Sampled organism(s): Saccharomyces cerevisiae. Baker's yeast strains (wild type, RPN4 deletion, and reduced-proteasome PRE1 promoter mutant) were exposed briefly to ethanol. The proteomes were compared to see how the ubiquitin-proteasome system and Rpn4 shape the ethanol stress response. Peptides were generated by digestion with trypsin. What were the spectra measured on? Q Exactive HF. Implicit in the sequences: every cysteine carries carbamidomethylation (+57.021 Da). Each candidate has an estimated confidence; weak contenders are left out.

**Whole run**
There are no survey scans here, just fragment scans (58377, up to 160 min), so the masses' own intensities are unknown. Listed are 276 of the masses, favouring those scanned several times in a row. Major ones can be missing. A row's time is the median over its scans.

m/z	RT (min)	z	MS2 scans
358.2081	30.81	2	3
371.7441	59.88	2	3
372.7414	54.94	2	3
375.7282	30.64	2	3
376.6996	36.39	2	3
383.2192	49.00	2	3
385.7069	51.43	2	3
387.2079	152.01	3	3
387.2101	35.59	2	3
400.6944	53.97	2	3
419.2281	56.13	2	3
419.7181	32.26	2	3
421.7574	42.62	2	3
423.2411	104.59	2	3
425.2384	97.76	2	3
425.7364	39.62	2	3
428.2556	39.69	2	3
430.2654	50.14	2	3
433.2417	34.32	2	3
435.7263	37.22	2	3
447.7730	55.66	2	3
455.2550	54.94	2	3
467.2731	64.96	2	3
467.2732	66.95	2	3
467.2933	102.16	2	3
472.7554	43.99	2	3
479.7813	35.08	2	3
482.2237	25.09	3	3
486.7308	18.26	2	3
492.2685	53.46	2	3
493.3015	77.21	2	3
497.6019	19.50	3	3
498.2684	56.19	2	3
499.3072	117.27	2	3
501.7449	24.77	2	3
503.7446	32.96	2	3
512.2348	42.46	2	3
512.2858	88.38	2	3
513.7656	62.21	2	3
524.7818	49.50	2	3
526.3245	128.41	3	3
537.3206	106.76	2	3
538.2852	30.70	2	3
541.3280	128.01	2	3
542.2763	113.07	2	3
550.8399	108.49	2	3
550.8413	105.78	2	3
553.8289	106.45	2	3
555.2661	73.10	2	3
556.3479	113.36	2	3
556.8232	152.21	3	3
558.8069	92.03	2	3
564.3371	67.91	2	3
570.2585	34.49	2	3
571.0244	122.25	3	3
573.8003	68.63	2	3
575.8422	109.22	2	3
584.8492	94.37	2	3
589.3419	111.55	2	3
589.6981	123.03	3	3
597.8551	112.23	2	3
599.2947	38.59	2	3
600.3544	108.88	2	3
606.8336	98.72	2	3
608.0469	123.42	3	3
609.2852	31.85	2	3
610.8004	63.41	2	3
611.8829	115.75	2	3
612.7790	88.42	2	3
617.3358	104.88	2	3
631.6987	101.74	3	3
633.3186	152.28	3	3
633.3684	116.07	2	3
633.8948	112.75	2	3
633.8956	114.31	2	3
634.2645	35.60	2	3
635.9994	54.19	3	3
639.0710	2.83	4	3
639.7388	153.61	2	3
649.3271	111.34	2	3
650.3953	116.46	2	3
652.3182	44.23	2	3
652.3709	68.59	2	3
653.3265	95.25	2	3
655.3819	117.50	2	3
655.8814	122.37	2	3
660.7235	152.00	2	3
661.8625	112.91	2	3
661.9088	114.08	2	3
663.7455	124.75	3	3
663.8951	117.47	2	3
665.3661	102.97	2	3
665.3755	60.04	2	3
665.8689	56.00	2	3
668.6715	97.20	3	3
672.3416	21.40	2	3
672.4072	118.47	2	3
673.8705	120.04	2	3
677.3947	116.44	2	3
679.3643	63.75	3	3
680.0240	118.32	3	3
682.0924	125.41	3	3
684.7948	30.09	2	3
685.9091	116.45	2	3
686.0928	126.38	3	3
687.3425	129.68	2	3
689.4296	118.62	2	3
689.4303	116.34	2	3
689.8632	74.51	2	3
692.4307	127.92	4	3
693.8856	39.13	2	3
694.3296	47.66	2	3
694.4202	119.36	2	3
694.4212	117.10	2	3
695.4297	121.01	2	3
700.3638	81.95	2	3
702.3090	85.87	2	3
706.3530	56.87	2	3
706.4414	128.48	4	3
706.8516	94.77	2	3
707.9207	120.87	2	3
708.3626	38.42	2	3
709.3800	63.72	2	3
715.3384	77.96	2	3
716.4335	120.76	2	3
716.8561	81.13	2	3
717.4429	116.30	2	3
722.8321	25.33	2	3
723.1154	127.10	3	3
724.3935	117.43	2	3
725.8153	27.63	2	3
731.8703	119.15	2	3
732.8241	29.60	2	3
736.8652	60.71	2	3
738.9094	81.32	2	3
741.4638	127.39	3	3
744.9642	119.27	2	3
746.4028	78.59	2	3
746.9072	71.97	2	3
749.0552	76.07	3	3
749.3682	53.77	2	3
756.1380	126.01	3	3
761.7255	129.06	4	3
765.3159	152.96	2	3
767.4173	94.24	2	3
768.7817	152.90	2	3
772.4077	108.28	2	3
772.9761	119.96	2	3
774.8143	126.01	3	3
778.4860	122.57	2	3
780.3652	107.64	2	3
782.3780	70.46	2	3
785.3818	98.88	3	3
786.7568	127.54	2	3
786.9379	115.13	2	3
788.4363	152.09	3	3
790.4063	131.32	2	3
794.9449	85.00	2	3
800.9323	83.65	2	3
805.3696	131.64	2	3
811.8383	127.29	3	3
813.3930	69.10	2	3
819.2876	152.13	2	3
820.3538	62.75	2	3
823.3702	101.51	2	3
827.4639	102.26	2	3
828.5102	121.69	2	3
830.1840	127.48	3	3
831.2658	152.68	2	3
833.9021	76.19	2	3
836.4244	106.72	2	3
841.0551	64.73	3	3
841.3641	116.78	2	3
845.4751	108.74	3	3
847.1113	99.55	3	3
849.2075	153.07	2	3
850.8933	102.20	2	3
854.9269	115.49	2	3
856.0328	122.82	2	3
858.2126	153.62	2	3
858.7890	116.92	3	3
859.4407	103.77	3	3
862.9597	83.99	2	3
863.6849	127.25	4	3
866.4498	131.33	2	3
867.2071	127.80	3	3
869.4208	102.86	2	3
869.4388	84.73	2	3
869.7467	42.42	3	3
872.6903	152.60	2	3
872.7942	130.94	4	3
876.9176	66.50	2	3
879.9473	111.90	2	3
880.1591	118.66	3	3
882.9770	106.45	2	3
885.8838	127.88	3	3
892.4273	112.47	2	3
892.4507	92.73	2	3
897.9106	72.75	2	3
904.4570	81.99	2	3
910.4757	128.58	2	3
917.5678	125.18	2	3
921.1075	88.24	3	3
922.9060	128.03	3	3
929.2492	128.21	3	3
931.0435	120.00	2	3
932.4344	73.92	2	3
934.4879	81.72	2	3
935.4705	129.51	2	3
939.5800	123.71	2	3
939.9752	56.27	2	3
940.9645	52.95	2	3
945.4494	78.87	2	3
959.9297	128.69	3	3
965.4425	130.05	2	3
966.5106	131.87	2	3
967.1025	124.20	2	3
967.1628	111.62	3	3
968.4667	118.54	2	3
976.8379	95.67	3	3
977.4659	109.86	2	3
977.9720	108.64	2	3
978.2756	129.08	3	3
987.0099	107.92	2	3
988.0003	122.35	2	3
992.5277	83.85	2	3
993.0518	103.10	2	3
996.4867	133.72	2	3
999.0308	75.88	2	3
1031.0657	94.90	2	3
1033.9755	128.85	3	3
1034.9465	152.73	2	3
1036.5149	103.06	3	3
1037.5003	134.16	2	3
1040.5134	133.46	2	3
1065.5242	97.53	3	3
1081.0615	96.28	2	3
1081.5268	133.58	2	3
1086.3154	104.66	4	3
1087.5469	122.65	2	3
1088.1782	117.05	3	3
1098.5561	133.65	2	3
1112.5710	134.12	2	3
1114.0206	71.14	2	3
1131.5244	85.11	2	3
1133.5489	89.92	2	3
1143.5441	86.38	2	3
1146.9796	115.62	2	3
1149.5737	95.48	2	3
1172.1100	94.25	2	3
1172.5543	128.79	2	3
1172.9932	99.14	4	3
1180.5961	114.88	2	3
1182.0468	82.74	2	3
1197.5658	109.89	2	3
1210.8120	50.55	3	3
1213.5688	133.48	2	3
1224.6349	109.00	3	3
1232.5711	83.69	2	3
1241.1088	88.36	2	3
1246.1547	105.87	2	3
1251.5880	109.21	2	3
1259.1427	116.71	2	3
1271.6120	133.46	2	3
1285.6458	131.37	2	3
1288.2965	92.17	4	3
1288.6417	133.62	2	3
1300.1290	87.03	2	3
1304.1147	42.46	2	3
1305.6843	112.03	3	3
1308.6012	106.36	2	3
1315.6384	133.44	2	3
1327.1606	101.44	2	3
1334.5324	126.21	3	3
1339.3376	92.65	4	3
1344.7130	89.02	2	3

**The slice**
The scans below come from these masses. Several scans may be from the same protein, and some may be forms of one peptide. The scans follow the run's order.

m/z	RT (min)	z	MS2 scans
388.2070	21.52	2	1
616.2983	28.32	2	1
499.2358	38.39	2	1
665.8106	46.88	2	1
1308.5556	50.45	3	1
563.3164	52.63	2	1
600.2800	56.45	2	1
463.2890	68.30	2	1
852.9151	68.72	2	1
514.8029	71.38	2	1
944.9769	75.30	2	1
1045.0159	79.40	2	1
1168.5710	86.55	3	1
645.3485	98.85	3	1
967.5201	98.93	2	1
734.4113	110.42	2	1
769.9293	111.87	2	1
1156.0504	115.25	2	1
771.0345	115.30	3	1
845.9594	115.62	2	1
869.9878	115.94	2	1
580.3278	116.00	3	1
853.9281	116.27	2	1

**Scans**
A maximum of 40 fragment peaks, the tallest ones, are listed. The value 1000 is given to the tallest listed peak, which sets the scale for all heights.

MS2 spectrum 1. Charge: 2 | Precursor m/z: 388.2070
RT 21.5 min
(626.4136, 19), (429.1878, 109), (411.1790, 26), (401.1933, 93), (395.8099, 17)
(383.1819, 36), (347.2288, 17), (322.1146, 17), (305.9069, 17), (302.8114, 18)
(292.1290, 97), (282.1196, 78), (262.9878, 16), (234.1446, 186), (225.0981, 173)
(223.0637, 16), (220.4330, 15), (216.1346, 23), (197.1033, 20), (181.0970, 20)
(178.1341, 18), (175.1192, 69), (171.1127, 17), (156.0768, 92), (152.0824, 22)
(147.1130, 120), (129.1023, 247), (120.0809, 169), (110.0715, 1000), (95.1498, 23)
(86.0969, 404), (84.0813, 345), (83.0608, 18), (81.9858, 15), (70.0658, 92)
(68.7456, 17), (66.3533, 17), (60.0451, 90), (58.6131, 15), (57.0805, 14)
Ion assignments: 147.1130: y1+; 234.1446: y2+; 347.2288: y3+; 225.0981: b2+; 282.1196: b3+; 429.1878: b4+; 129.1023: y1-H2O+; 216.1346: y2-H2O+; 411.1790: b4-H2O+; 197.1033: a2+; 401.1933: a4+; 292.1290: int SGF; 60.0451: Imm-S; 84.0813: Imm-K-NH3; 86.0969: Imm-L/I; 110.0715: Imm-H; 120.0809: Imm-F
Potential peptides:
* HSGFISK [high]
Source protein: Nucleolar protein 56 (NOP56, Q12460)

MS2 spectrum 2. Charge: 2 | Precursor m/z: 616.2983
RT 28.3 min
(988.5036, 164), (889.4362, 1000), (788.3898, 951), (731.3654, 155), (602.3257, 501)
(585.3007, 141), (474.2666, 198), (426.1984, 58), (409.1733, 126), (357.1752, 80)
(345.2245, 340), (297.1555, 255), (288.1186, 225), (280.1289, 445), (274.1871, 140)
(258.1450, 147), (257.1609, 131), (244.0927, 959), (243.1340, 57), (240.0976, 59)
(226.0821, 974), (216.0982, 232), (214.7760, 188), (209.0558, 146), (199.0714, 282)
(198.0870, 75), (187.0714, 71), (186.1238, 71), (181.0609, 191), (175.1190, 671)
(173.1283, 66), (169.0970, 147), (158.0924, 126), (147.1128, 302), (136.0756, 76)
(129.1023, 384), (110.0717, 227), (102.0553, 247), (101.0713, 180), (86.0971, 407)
Ion assignments: 175.1190: y1+; 274.1871: y2+; 345.2245: y3+; 474.2666: y4+; 602.3257: y5+; 731.3654: y6+; 788.3898: y7+; 889.4362: y8+; 988.5036: y9+; 244.0927: b2+; 158.0924: y1-NH3+; 257.1609: y2-NH3+; 585.3007: y5-NH3+; 226.0821: b2-H2O+; 426.1984: b4-H2O+; 102.0553: a1+; 216.0982: a2+; 187.0714: int GE; 258.1450: int VTG; 288.1186: int TGE; 101.0713: Imm-Q
Potential peptides:
* ENVTGEQEAVR [high]
Source protein: Uncharacterized protein YFR016C (YFR016C, P43597)

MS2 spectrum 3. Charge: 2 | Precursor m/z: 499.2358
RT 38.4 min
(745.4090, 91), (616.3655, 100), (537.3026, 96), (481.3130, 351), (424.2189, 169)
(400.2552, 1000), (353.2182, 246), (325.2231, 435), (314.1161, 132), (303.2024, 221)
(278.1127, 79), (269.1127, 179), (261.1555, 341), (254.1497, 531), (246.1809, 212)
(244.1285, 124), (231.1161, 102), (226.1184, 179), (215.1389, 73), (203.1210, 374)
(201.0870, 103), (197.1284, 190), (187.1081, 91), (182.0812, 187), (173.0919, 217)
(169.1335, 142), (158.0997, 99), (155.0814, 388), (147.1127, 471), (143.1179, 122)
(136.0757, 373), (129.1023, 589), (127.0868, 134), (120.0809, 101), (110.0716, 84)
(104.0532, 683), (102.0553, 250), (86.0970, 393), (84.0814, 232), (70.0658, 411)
Ion assignments: 147.1127: y1+; 261.1555: y2+; 424.2189: y3+; 537.3026: y4+; 201.0870: b2+; 129.1023: y1-H2O+; 244.1285: y2-NH3+; 314.1161: b3-H2O+; 102.0553: a1+; 173.0919: a2+; 84.0814: Imm-K-NH3; 86.0970: Imm-L/I; 104.0532: Imm-M; 136.0757: Imm-Y
Potential peptides:
* EAMELYNK [high]
Source protein: Nucleolar protein 56 (NOP56, Q12460)

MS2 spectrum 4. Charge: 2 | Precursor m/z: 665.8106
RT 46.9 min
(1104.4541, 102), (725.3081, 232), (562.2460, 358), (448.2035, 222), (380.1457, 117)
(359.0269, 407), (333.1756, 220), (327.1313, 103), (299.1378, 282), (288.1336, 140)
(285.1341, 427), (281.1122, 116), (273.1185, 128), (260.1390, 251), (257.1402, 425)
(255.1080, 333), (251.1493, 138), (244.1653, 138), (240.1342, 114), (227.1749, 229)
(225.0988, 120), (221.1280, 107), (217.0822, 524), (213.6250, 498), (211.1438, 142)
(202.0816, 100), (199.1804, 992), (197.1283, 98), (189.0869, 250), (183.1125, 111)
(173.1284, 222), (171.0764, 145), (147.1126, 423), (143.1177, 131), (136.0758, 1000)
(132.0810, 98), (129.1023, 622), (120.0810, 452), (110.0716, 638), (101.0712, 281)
Ion assignments: 147.1126: y1+; 333.1756: y3+; 448.2035: y4+; 562.2460: y5+; 725.3081: y6+; 1104.4541: y9+; 227.1749: b2+; 129.1023: y1-H2O+; 199.1804: a2+; 380.1457: int SEY; 136.0758: Imm-Y
Potential peptides:
* ILSEYYNDADK [high]
Source protein: Probable intramembrane protease YKL100C (YKL100C, P34248)

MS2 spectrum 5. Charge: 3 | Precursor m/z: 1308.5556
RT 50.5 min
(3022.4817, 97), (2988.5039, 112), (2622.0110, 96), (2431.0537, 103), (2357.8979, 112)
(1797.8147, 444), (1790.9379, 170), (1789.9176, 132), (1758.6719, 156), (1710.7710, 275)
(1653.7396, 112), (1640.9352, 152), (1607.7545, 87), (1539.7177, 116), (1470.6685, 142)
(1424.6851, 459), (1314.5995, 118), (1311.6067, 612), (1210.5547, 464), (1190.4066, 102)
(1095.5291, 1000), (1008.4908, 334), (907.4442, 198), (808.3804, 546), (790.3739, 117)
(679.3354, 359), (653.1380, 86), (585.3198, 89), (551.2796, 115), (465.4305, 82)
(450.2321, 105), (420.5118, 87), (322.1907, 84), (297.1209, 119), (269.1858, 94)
Ion assignments: 450.2321: y4+; 551.2796: y5+; 679.3354: y6+; 808.3804: y7+; 907.4442: y8+; 1008.4908: y9+; 1095.5291: y10+; 1210.5547: y11+; 1311.6067: y12+; 1424.6851: y13+; 1539.7177: y14+; 1653.7396: y15+; 1710.7710: y16+; 1797.8147: y17+; 1758.6719: b16+; 790.3739: y7-H2O+
Potential peptides:
* GSTSEINDDNEEHESNGPNVSGNDLTDSTVEQTSSTR via the M+1 peak [fairly high]
Source protein: Nucleoporin NUP159 (NUP159, P40477)

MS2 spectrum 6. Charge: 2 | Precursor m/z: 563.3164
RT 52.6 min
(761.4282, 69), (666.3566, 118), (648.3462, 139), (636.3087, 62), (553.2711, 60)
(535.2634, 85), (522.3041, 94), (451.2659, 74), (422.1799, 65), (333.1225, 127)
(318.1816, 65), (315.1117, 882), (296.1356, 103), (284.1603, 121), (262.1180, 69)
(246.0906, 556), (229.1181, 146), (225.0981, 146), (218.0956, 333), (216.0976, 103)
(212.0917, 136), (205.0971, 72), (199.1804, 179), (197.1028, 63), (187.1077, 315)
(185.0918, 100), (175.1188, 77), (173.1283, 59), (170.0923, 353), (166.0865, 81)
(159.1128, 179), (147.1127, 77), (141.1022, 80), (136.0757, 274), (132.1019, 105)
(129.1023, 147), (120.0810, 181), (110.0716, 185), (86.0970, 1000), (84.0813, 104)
Ion assignments: 132.1019: y1+; 451.2659: b4+; 522.3041: b5+; 666.3566: b7+; 229.1181: y2-NH3+; 648.3462: b7-H2O+; 761.4282: b8-H2O+; 199.1804: a2+; 216.0976: int AGS; 296.1356: int SHA; 86.0970: Imm-L/I; 110.0716: Imm-H
Potential peptides:
* LISHAGSLTNL [fairly high]
Source protein: Nucleolar protein 56 (NOP56, Q12460)

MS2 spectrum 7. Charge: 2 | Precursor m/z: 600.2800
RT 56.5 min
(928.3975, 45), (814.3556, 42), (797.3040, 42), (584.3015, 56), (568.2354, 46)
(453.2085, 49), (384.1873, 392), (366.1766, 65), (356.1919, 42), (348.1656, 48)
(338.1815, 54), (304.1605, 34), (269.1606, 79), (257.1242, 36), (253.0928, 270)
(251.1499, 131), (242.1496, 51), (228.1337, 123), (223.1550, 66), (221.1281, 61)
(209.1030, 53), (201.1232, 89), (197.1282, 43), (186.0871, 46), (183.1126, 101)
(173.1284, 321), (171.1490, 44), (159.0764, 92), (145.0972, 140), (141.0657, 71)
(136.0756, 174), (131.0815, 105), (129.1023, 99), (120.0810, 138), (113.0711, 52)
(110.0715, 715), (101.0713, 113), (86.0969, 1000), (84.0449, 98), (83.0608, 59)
Ion assignments: 384.1873: y3+; 584.3015: y5+; 814.3556: y7+; 928.3975: y8+; 159.0764: b2+; 366.1766: y3-H2O+; 141.0657: b2-H2O+; 131.0815: a2+; 173.1284: int SL-CO; 183.1126: int SL-H2O; 201.1232: int SL; 223.1550: int LH-CO; 228.1337: int LN; 251.1499: int LH; 253.0928: int HD; 338.1815: int SLH; 453.2085: int DSLH; 86.0969: Imm-L/I; 110.0715: Imm-H
Potential peptides:
* ASLNDDSLHDL [high]
Source protein: Nucleolar protein 56 (NOP56, Q12460)

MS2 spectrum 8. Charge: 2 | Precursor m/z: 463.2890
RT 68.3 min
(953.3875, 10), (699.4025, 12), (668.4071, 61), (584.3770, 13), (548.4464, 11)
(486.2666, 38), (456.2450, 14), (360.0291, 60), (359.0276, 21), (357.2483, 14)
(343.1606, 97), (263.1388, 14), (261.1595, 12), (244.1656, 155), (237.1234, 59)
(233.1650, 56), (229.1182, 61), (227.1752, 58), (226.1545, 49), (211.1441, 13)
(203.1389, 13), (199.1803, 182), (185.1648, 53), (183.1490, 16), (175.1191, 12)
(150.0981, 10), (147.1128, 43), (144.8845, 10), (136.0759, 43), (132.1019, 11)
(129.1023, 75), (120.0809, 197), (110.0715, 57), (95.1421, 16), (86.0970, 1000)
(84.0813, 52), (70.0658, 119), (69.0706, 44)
Ion assignments: 147.1128: y1+; 244.1656: y2+; 357.2483: y3+; 584.3770: y5+; 699.4025: y6+; 227.1752: b2+; 129.1023: y1-H2O+; 226.1545: y2-H2O+; 199.1803: a2+; 183.1490: int LP-CO; 211.1441: int LP; 229.1182: int LD; 343.1606: int DLN; 456.2450: int LDLN; 70.0658: Imm-P; 84.0813: Imm-K-NH3; 86.0970: Imm-L/I
Potential peptides:
* ILDLNLPK [medium]
Source protein: Nucleolar protein 56 (NOP56, Q12460), if the peptide is right

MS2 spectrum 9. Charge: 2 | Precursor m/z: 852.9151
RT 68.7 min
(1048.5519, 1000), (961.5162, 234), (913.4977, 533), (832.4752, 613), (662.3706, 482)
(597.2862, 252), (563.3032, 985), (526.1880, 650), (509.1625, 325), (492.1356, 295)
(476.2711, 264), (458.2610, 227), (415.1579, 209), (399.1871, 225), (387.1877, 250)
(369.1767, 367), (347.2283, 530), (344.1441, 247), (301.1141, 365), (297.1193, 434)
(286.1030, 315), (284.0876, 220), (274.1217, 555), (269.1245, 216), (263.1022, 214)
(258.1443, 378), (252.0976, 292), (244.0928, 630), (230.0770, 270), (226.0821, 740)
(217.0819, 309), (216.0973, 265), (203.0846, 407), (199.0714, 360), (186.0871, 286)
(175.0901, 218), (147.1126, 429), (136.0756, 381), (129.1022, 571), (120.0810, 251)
Ion assignments: 147.1126: y1+; 347.2283: y3+; 476.2711: y4+; 563.3032: y5+; 662.3706: y6+; 832.4752: y8+; 961.5162: y9+; 1048.5519: y10+; 244.0928: b2+; 129.1022: y1-H2O+; 458.2610: y4-H2O+; 226.0821: b2-H2O+; 297.1193: b3-H2O+; 526.1880: b5-H2O+; 216.0973: a2+; 186.0871: int NA; 199.0714: int SE-H2O; 217.0819: int SE; 230.0770: int ND; 301.1141: int AND; 387.1877: int ISEG; 415.1579: int NAND
Potential peptides:
* ENANDISEGLVSESLK [high]
Source protein: Nucleolar protein 56 (NOP56, Q12460)

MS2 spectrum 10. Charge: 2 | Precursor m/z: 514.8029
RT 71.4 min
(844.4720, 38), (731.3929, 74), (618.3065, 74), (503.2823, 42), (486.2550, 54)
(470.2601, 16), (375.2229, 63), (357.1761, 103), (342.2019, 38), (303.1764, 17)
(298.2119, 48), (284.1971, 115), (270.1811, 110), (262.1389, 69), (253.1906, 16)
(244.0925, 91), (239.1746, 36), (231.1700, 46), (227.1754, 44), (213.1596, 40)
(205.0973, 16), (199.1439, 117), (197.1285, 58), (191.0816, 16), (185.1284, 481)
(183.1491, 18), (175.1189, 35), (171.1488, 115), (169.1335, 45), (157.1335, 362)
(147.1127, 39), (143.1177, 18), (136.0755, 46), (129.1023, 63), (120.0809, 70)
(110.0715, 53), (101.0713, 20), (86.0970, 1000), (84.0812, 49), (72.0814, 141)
Ion assignments: 147.1127: y1+; 262.1389: y2+; 375.2229: y3+; 503.2823: y4+; 618.3065: y5+; 731.3929: y6+; 844.4720: y7+; 185.1284: b2+; 298.2119: b3+; 129.1023: y1-H2O+; 486.2550: y4-NH3+; 157.1335: a2+; 227.1754: int LL; 244.0925: int DQ; 342.2019: int LLD; 357.1761: int LDQ; 470.2601: int LLDQ; 84.0812: Imm-K-NH3; 86.0970: Imm-L/I; 101.0713: Imm-Q
Potential peptides:
* IALLDQLDK [high]
Source protein: Nucleolar protein 56 (NOP56, Q12460)

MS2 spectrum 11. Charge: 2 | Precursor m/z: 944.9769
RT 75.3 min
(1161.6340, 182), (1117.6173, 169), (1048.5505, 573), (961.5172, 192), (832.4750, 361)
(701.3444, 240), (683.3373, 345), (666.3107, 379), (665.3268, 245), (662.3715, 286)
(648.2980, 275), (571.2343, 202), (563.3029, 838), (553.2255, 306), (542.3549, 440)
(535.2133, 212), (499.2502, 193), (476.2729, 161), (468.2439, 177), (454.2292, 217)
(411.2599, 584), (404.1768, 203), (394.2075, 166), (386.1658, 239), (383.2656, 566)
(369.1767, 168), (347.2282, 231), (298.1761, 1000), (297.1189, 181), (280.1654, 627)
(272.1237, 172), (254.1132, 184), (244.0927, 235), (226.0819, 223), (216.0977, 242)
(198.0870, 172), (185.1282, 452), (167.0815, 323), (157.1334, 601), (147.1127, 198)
Relative to scan 9, this peptide measures about 184.12 Da heavier. Recurring here: scan 9's y1+, y3+, y4+, y5+, y6+, y8+, y9+ and y10+.
Ion assignments: 147.1127: y1+; 347.2282: y3+; 476.2729: y4+; 563.3029: y5+; 662.3715: y6+; 832.4750: y8+; 961.5172: y9+; 1048.5505: y10+; 1161.6340: y11+; 185.1282: b2+; 499.2502: b5+; 157.1334: a2+
Potential peptides:
* ALENANDISEGLVSESLK [high]
Source protein: Nucleolar protein 56 (NOP56, Q12460)

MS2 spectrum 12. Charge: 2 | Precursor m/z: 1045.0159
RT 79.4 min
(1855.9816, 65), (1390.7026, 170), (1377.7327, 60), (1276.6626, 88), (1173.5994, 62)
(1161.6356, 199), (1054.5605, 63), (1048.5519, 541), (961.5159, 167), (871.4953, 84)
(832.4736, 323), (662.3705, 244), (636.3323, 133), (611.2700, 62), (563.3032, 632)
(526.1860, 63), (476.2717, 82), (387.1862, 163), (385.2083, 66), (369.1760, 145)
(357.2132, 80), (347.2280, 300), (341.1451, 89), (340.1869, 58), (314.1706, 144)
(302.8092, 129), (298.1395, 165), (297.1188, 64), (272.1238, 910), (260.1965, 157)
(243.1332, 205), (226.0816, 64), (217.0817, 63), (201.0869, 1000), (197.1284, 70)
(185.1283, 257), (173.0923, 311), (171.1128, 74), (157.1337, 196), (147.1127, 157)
Against scan 11, the neutral mass is about 200.08 Da heavier. Recurring here: scan 11's y3+, y4+, y5+, y6+, y8+, y9+, y10+ and y11+. Shifted by that mass: scan 11's b2+ to 385.2083 (b4+ here).
Ion assignments: 147.1127: y1+; 260.1965: y2+; 347.2280: y3+; 476.2717: y4+; 563.3032: y5+; 662.3705: y6+; 832.4736: y8+; 961.5159: y9+; 1048.5519: y10+; 1161.6356: y11+; 1276.6626: y12+; 1390.7026: y13+; 201.0869: b2+; 272.1238: b3+; 385.2083: b4+; 611.2700: b6-NH3+; 173.0923: a2+; 357.2132: a4+; 157.1337: int AL-CO; 171.1128: int GL; 185.1283: int AL; 217.0817: int SE; 243.1332: int LE; 314.1706: int EAL; 387.1862: int ISEG
Potential peptides:
* AEALENANDISEGLVSESLK [high]
Source protein: Nucleolar protein 56 (NOP56, Q12460)

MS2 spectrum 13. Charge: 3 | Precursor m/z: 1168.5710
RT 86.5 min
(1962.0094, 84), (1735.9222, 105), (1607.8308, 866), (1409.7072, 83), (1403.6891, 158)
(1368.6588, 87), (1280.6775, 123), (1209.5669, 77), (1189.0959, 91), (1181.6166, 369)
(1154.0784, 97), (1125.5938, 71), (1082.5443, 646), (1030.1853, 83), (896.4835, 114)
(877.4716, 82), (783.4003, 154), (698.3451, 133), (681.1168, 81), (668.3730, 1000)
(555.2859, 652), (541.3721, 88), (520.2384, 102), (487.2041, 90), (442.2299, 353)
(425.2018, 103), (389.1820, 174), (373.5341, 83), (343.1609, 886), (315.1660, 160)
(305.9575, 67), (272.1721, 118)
Ion assignments: 272.1721: y2+; 555.2859: y5+; 668.3730: y6+; 783.4003: y7+; 896.4835: y8+; 1082.5443: y10+; 1181.6166: y11+; 1280.6775: y12+; 1607.8308: y15+; 1735.9222: y16+; 343.1609: b3+; 442.2299: b4+; 425.2018: b4-NH3+; 315.1660: a3+; 487.2041: int LEDE; 698.3451: int PTQENK
Potential peptides:
* DNLVLEDEAEAPTQENKPTEVVGEIDIPDAPR [fairly high]
Source protein: Uncharacterized protein YFR016C (YFR016C, P43597)

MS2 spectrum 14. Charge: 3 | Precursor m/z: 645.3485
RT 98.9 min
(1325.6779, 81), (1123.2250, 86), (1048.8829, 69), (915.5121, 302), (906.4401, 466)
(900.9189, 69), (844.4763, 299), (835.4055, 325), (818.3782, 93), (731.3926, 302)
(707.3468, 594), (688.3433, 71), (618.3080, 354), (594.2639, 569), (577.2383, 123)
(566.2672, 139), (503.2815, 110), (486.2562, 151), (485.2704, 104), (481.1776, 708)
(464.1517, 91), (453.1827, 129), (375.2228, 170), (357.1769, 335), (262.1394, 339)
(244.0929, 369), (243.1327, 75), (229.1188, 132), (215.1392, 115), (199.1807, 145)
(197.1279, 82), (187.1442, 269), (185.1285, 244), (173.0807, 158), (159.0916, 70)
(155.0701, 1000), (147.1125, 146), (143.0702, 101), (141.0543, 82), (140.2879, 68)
Against scan 10, the neutral mass is about 905.43 Da heavier. Recurring here: that scan's y1+, y2+, y3+, y4+, y5+, y6+ and y7+.
Ion assignments: 147.1125: y1+; 262.1394: y2+; 375.2228: y3+; 503.2815: y4+; 618.3080: y5+; 731.3926: y6+; 844.4763: y7+; 915.5121: y8+; 481.1776: b4+; 594.2639: b5+; 707.3468: b6+; 835.4055: b7+; 906.4401: b8+; 485.2704: y4-H2O+; 486.2562: y4-NH3+; 464.1517: b4-NH3+; 577.2383: b5-NH3+; 818.3782: b7-NH3+; 453.1827: a4+; 566.2672: a5+; 185.1285: int AI; 229.1188: int LD; 244.0929: int DQ; 357.1769: int LDQ
Potential peptides:
* NDNHIIQAIALLDQLDK [high]
Source protein: Nucleolar protein 56 (NOP56, Q12460)

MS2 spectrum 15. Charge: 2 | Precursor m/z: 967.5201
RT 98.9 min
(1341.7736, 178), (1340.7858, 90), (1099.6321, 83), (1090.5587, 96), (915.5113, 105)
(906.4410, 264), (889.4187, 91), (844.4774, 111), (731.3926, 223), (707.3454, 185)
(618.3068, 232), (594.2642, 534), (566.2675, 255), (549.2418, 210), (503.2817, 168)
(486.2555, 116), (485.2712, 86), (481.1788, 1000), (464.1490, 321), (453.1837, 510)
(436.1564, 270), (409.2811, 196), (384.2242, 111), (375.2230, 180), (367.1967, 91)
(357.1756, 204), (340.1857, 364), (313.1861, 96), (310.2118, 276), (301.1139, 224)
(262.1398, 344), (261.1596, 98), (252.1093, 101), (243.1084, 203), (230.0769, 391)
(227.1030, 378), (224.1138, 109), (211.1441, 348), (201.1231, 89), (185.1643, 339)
The same neutral mass as scan 14, in a different charge state and at about the same time. The peaks in common include scan 14's b8+, y2+, y3+, y4+, y5+, y6+, y7+ and y8+.
Ion assignments: 262.1398: y2+; 375.2230: y3+; 503.2817: y4+; 618.3068: y5+; 731.3926: y6+; 844.4774: y7+; 915.5113: y8+; 1099.6321: y10+; 1340.7858: y12+; 230.0769: b2+; 481.1788: b4+; 594.2642: b5+; 707.3454: b6+; 906.4410: b8+; 1090.5587: b10+; 485.2712: y4-H2O+; 486.2555: y4-NH3+; 464.1490: b4-NH3+; 889.4187: b8-NH3+; 453.1837: a4+; 566.2675: a5+; 224.1138: int NH-CO; 252.1093: int NH; 313.1861: int IQA; 357.1756: int LDQ; 384.2242: int QAIA
Potential peptides:
* NDNHIIQAIALLDQLDK [high]
Source protein: Nucleolar protein 56 (NOP56, Q12460)

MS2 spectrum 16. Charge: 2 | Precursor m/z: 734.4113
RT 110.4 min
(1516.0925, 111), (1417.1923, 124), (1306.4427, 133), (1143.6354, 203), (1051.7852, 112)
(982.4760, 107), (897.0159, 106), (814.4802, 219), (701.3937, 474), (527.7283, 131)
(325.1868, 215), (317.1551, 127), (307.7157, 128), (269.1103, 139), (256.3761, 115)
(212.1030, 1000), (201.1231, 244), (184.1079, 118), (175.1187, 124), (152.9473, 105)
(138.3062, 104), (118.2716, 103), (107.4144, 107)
Ion assignments: 175.1187: y1+; 701.3937: y7+; 814.4802: y8+; 1143.6354: y11+; 212.1030: b2+; 325.1868: b3+; 184.1079: a2+; 201.1231: int LS
Potential peptides:
* PNLSELIGEVIGAR [fairly high]
Source protein: Nucleolar protein 56 (NOP56, Q12460)

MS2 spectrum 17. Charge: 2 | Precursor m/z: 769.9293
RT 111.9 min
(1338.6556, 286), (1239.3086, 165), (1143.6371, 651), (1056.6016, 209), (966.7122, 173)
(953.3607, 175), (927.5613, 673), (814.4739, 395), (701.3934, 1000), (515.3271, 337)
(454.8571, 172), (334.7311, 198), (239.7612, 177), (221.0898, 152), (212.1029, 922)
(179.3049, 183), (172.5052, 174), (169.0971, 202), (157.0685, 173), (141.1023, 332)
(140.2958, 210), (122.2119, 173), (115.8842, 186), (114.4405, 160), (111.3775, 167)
Compared with scan 16, this peptide measures about 71.04 Da heavier. Recurring here: scan 16's y7+, y8+ and y11+.
Ion assignments: 515.3271: y5+; 701.3934: y7+; 814.4739: y8+; 927.5613: y9+; 1056.6016: y10+; 1143.6371: y11+; 169.0971: b2+; 141.1023: a2+; 212.1029: int PN
Potential peptides:
* APNLSELIGEVIGAR [high]
Source protein: Nucleolar protein 56 (NOP56, Q12460)

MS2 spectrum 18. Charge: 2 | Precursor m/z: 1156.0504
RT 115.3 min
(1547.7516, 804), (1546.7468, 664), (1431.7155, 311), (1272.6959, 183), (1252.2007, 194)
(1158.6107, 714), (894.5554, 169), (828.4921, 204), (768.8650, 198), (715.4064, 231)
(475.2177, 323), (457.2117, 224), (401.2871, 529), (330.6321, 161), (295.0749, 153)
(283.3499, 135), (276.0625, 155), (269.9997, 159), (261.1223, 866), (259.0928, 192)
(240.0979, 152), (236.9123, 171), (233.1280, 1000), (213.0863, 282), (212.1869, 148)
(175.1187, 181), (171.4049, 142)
Ion assignments: 175.1187: y1+; 401.2871: y3+; 715.4064: y6+; 828.4921: y7+; 1158.6107: y10+; 1431.7155: y12+; 1546.7468: y13+; 259.0928: b2+; 475.2177: int PYVD; 1547.7516: y13+ 13C
Potential peptides:
* EEFPYVDCISNELAQDLIR [fairly high]
Source protein: Nucleolar protein 56 (NOP56, Q12460)

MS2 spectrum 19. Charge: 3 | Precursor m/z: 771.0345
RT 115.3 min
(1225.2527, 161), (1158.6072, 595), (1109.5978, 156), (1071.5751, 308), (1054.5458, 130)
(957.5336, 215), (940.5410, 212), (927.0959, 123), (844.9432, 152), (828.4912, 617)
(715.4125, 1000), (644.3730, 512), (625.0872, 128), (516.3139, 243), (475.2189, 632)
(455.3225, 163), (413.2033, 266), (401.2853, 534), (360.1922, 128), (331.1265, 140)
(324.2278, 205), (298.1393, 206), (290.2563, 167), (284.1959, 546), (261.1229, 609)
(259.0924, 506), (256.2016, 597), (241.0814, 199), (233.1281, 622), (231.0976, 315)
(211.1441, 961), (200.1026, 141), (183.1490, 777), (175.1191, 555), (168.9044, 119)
The same neutral mass as scan 18, in a different charge state and at about the same time. Shared peaks include scan 18's b2+, y1+, y3+, y6+, y7+ and y10+.
Ion assignments: 175.1191: y1+; 401.2853: y3+; 516.3139: y4+; 644.3730: y5+; 715.4125: y6+; 828.4912: y7+; 957.5336: y8+; 1071.5751: y9+; 1158.6072: y10+; 259.0924: b2+; 1054.5458: y9-NH3+; 241.0814: b2-H2O+; 231.0976: a2+; 200.1026: int AQ; 233.1281: int PY-CO; 261.1229: int PY; 331.1265: int SNE; 360.1922: int PYV; 475.2189: int PYVD
Potential peptides:
* EEFPYVDCISNELAQDLIR [high]
Source protein: Nucleolar protein 56 (NOP56, Q12460)

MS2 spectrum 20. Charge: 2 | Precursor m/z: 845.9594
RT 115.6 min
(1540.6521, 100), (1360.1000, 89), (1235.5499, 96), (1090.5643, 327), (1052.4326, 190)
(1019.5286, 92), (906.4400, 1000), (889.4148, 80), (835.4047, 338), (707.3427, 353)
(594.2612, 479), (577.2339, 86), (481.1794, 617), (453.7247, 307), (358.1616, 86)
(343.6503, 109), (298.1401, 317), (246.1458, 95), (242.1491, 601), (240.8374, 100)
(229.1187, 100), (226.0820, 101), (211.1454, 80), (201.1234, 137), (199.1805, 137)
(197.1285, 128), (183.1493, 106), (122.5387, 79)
Compared with scan 14, the neutral mass is about 243.12 Da lighter. Recurring here: that scan's b4+, b5+, b6+, b7+ and b8+.
Ion assignments: 481.1794: b4+; 594.2612: b5+; 707.3427: b6+; 835.4047: b7+; 906.4400: b8+; 453.7247: b8++; 1019.5286: b9+; 1090.5643: b10+; 242.1491: y2-H2O+; 358.1616: y3-NH3+; 577.2339: b5-NH3+; 889.4148: b8-NH3+; 201.1234: int LD-CO; 229.1187: int LD
Potential peptides:
* NDNHIIQAIALLDQL [high]
Source protein: Nucleolar protein 56 (NOP56, Q12460)

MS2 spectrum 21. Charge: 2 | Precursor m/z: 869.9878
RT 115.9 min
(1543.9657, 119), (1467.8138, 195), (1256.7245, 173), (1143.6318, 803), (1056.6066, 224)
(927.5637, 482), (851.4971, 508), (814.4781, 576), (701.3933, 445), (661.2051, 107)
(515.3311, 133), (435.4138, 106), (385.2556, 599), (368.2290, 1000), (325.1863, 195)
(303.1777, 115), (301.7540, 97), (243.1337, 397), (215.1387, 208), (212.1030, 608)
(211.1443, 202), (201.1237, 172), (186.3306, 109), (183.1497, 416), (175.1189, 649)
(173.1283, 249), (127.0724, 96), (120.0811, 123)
Relative to scan 17, the neutral mass is about 200.12 Da heavier. Recurring here: that scan's y5+, y7+, y8+, y9+, y10+ and y11+.
Ion assignments: 175.1189: y1+; 303.1777: y3+; 515.3311: y5+; 701.3933: y7+; 814.4781: y8+; 927.5637: y9+; 1056.6066: y10+; 1143.6318: y11+; 1256.7245: y12+; 1467.8138: y14+; 201.1237: b2+; 173.1283: a2+; 212.1030: int PN; 215.1387: int EL-CO; 243.1337: int EL; 325.1863: int PNL
Potential peptides:
* TVAPNLSELIGEVIGAR [high]
Source protein: Nucleolar protein 56 (NOP56, Q12460)

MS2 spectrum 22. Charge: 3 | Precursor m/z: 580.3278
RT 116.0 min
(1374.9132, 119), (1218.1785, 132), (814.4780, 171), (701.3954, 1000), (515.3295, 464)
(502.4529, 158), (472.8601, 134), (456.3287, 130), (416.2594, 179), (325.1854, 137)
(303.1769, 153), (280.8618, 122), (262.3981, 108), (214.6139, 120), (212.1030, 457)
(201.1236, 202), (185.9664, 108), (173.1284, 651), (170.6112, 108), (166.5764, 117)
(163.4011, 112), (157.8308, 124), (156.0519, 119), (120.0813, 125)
Same neutral mass as scan 21, at another charge and at about the same time. Recurring here: that scan's b2+, y3+, y5+, y7+ and y8+.
Ion assignments: 303.1769: y3+; 416.2594: y4+; 515.3295: y5+; 701.3954: y7+; 814.4780: y8+; 201.1236: b2+; 173.1284: a2+; 212.1030: int PN; 325.1854: int PNL
Potential peptides:
* TVAPNLSELIGEVIGAR [fairly high]
Source protein: Nucleolar protein 56 (NOP56, Q12460)

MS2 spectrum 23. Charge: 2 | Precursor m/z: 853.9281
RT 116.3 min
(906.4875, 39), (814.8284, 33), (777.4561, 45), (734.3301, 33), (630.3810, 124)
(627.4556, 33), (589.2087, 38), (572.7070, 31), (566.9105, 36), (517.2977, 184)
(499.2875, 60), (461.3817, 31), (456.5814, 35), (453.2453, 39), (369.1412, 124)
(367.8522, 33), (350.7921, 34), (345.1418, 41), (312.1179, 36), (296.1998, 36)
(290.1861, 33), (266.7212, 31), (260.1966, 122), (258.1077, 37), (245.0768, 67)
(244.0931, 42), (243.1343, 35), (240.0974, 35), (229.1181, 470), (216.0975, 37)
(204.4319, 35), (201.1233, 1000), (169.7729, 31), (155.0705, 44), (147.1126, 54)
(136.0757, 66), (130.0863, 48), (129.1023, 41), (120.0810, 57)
Ion assignments: 147.1126: y1+; 260.1966: y2+; 517.2977: y4+; 630.3810: y5+; 777.4561: y6+; 906.4875: y7+; 229.1181: b2+; 129.1023: y1-H2O+; 130.0863: y1-NH3+; 499.2875: y4-H2O+; 201.1233: a2+; 216.0975: int TN; 240.0974: int EQ-H2O; 243.1343: int LE; 244.0931: int NE; 245.0768: int DE; 258.1077: int EQ; 345.1418: int ETN; 120.0810: Imm-F
Potential peptides:
* DILDETNEFLEQLK [high]
Source protein: Uncharacterized protein YFR016C (YFR016C, P43597)

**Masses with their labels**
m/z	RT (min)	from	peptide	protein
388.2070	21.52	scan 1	HSGFISK	NOP56
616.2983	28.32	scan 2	ENVTGEQEAVR	YFR016C
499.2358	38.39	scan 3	EAMELYNK	NOP56
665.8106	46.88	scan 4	ILSEYYNDADK	YKL100C
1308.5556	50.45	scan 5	GSTSEINDDNEEHESNGPNVSGNDLTDSTVEQTSSTR via the M+1 peak	NUP159
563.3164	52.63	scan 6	LISHAGSLTNL	NOP56
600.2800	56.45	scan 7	ASLNDDSLHDL	NOP56
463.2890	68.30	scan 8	ILDLNLPK (uncertain)	NOP56, if the peptide is right
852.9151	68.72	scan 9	ENANDISEGLVSESLK	NOP56
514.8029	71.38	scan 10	IALLDQLDK	NOP56
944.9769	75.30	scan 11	ALENANDISEGLVSESLK	NOP56
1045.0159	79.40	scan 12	AEALENANDISEGLVSESLK	NOP56
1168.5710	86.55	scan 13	DNLVLEDEAEAPTQENKPTEVVGEIDIPDAPR	YFR016C
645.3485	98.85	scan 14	NDNHIIQAIALLDQLDK	NOP56
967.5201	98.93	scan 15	NDNHIIQAIALLDQLDK	NOP56
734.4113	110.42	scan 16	PNLSELIGEVIGAR	NOP56
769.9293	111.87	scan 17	APNLSELIGEVIGAR	NOP56
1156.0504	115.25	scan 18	EEFPYVDCISNELAQDLIR	NOP56
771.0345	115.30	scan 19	EEFPYVDCISNELAQDLIR	NOP56
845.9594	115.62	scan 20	NDNHIIQAIALLDQL	NOP56
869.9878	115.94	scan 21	TVAPNLSELIGEVIGAR	NOP56
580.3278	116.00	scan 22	TVAPNLSELIGEVIGAR	NOP56
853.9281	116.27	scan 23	DILDETNEFLEQLK	YFR016C

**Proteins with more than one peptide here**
- Scans 1, 3, 6, 7, 9, 10, 11, 12, 14, 15, 16, 17, 18, 19, 20, 21 and 22: 14 peptides of Nucleolar protein 56 (NOP56, Q12460). These scans cover residues 60-79, 111-129, 170-186, 227-237, 298-325, 360-366 and 430-437 of its 504 residues. Scan 8 may belong here too.
- Scans 2, 13 and 23: 3 peptides of Uncharacterized protein YFR016C (YFR016C, P43597). These scans cover residues 487-497, 546-577 and 1079-1092 of its 1233 residues.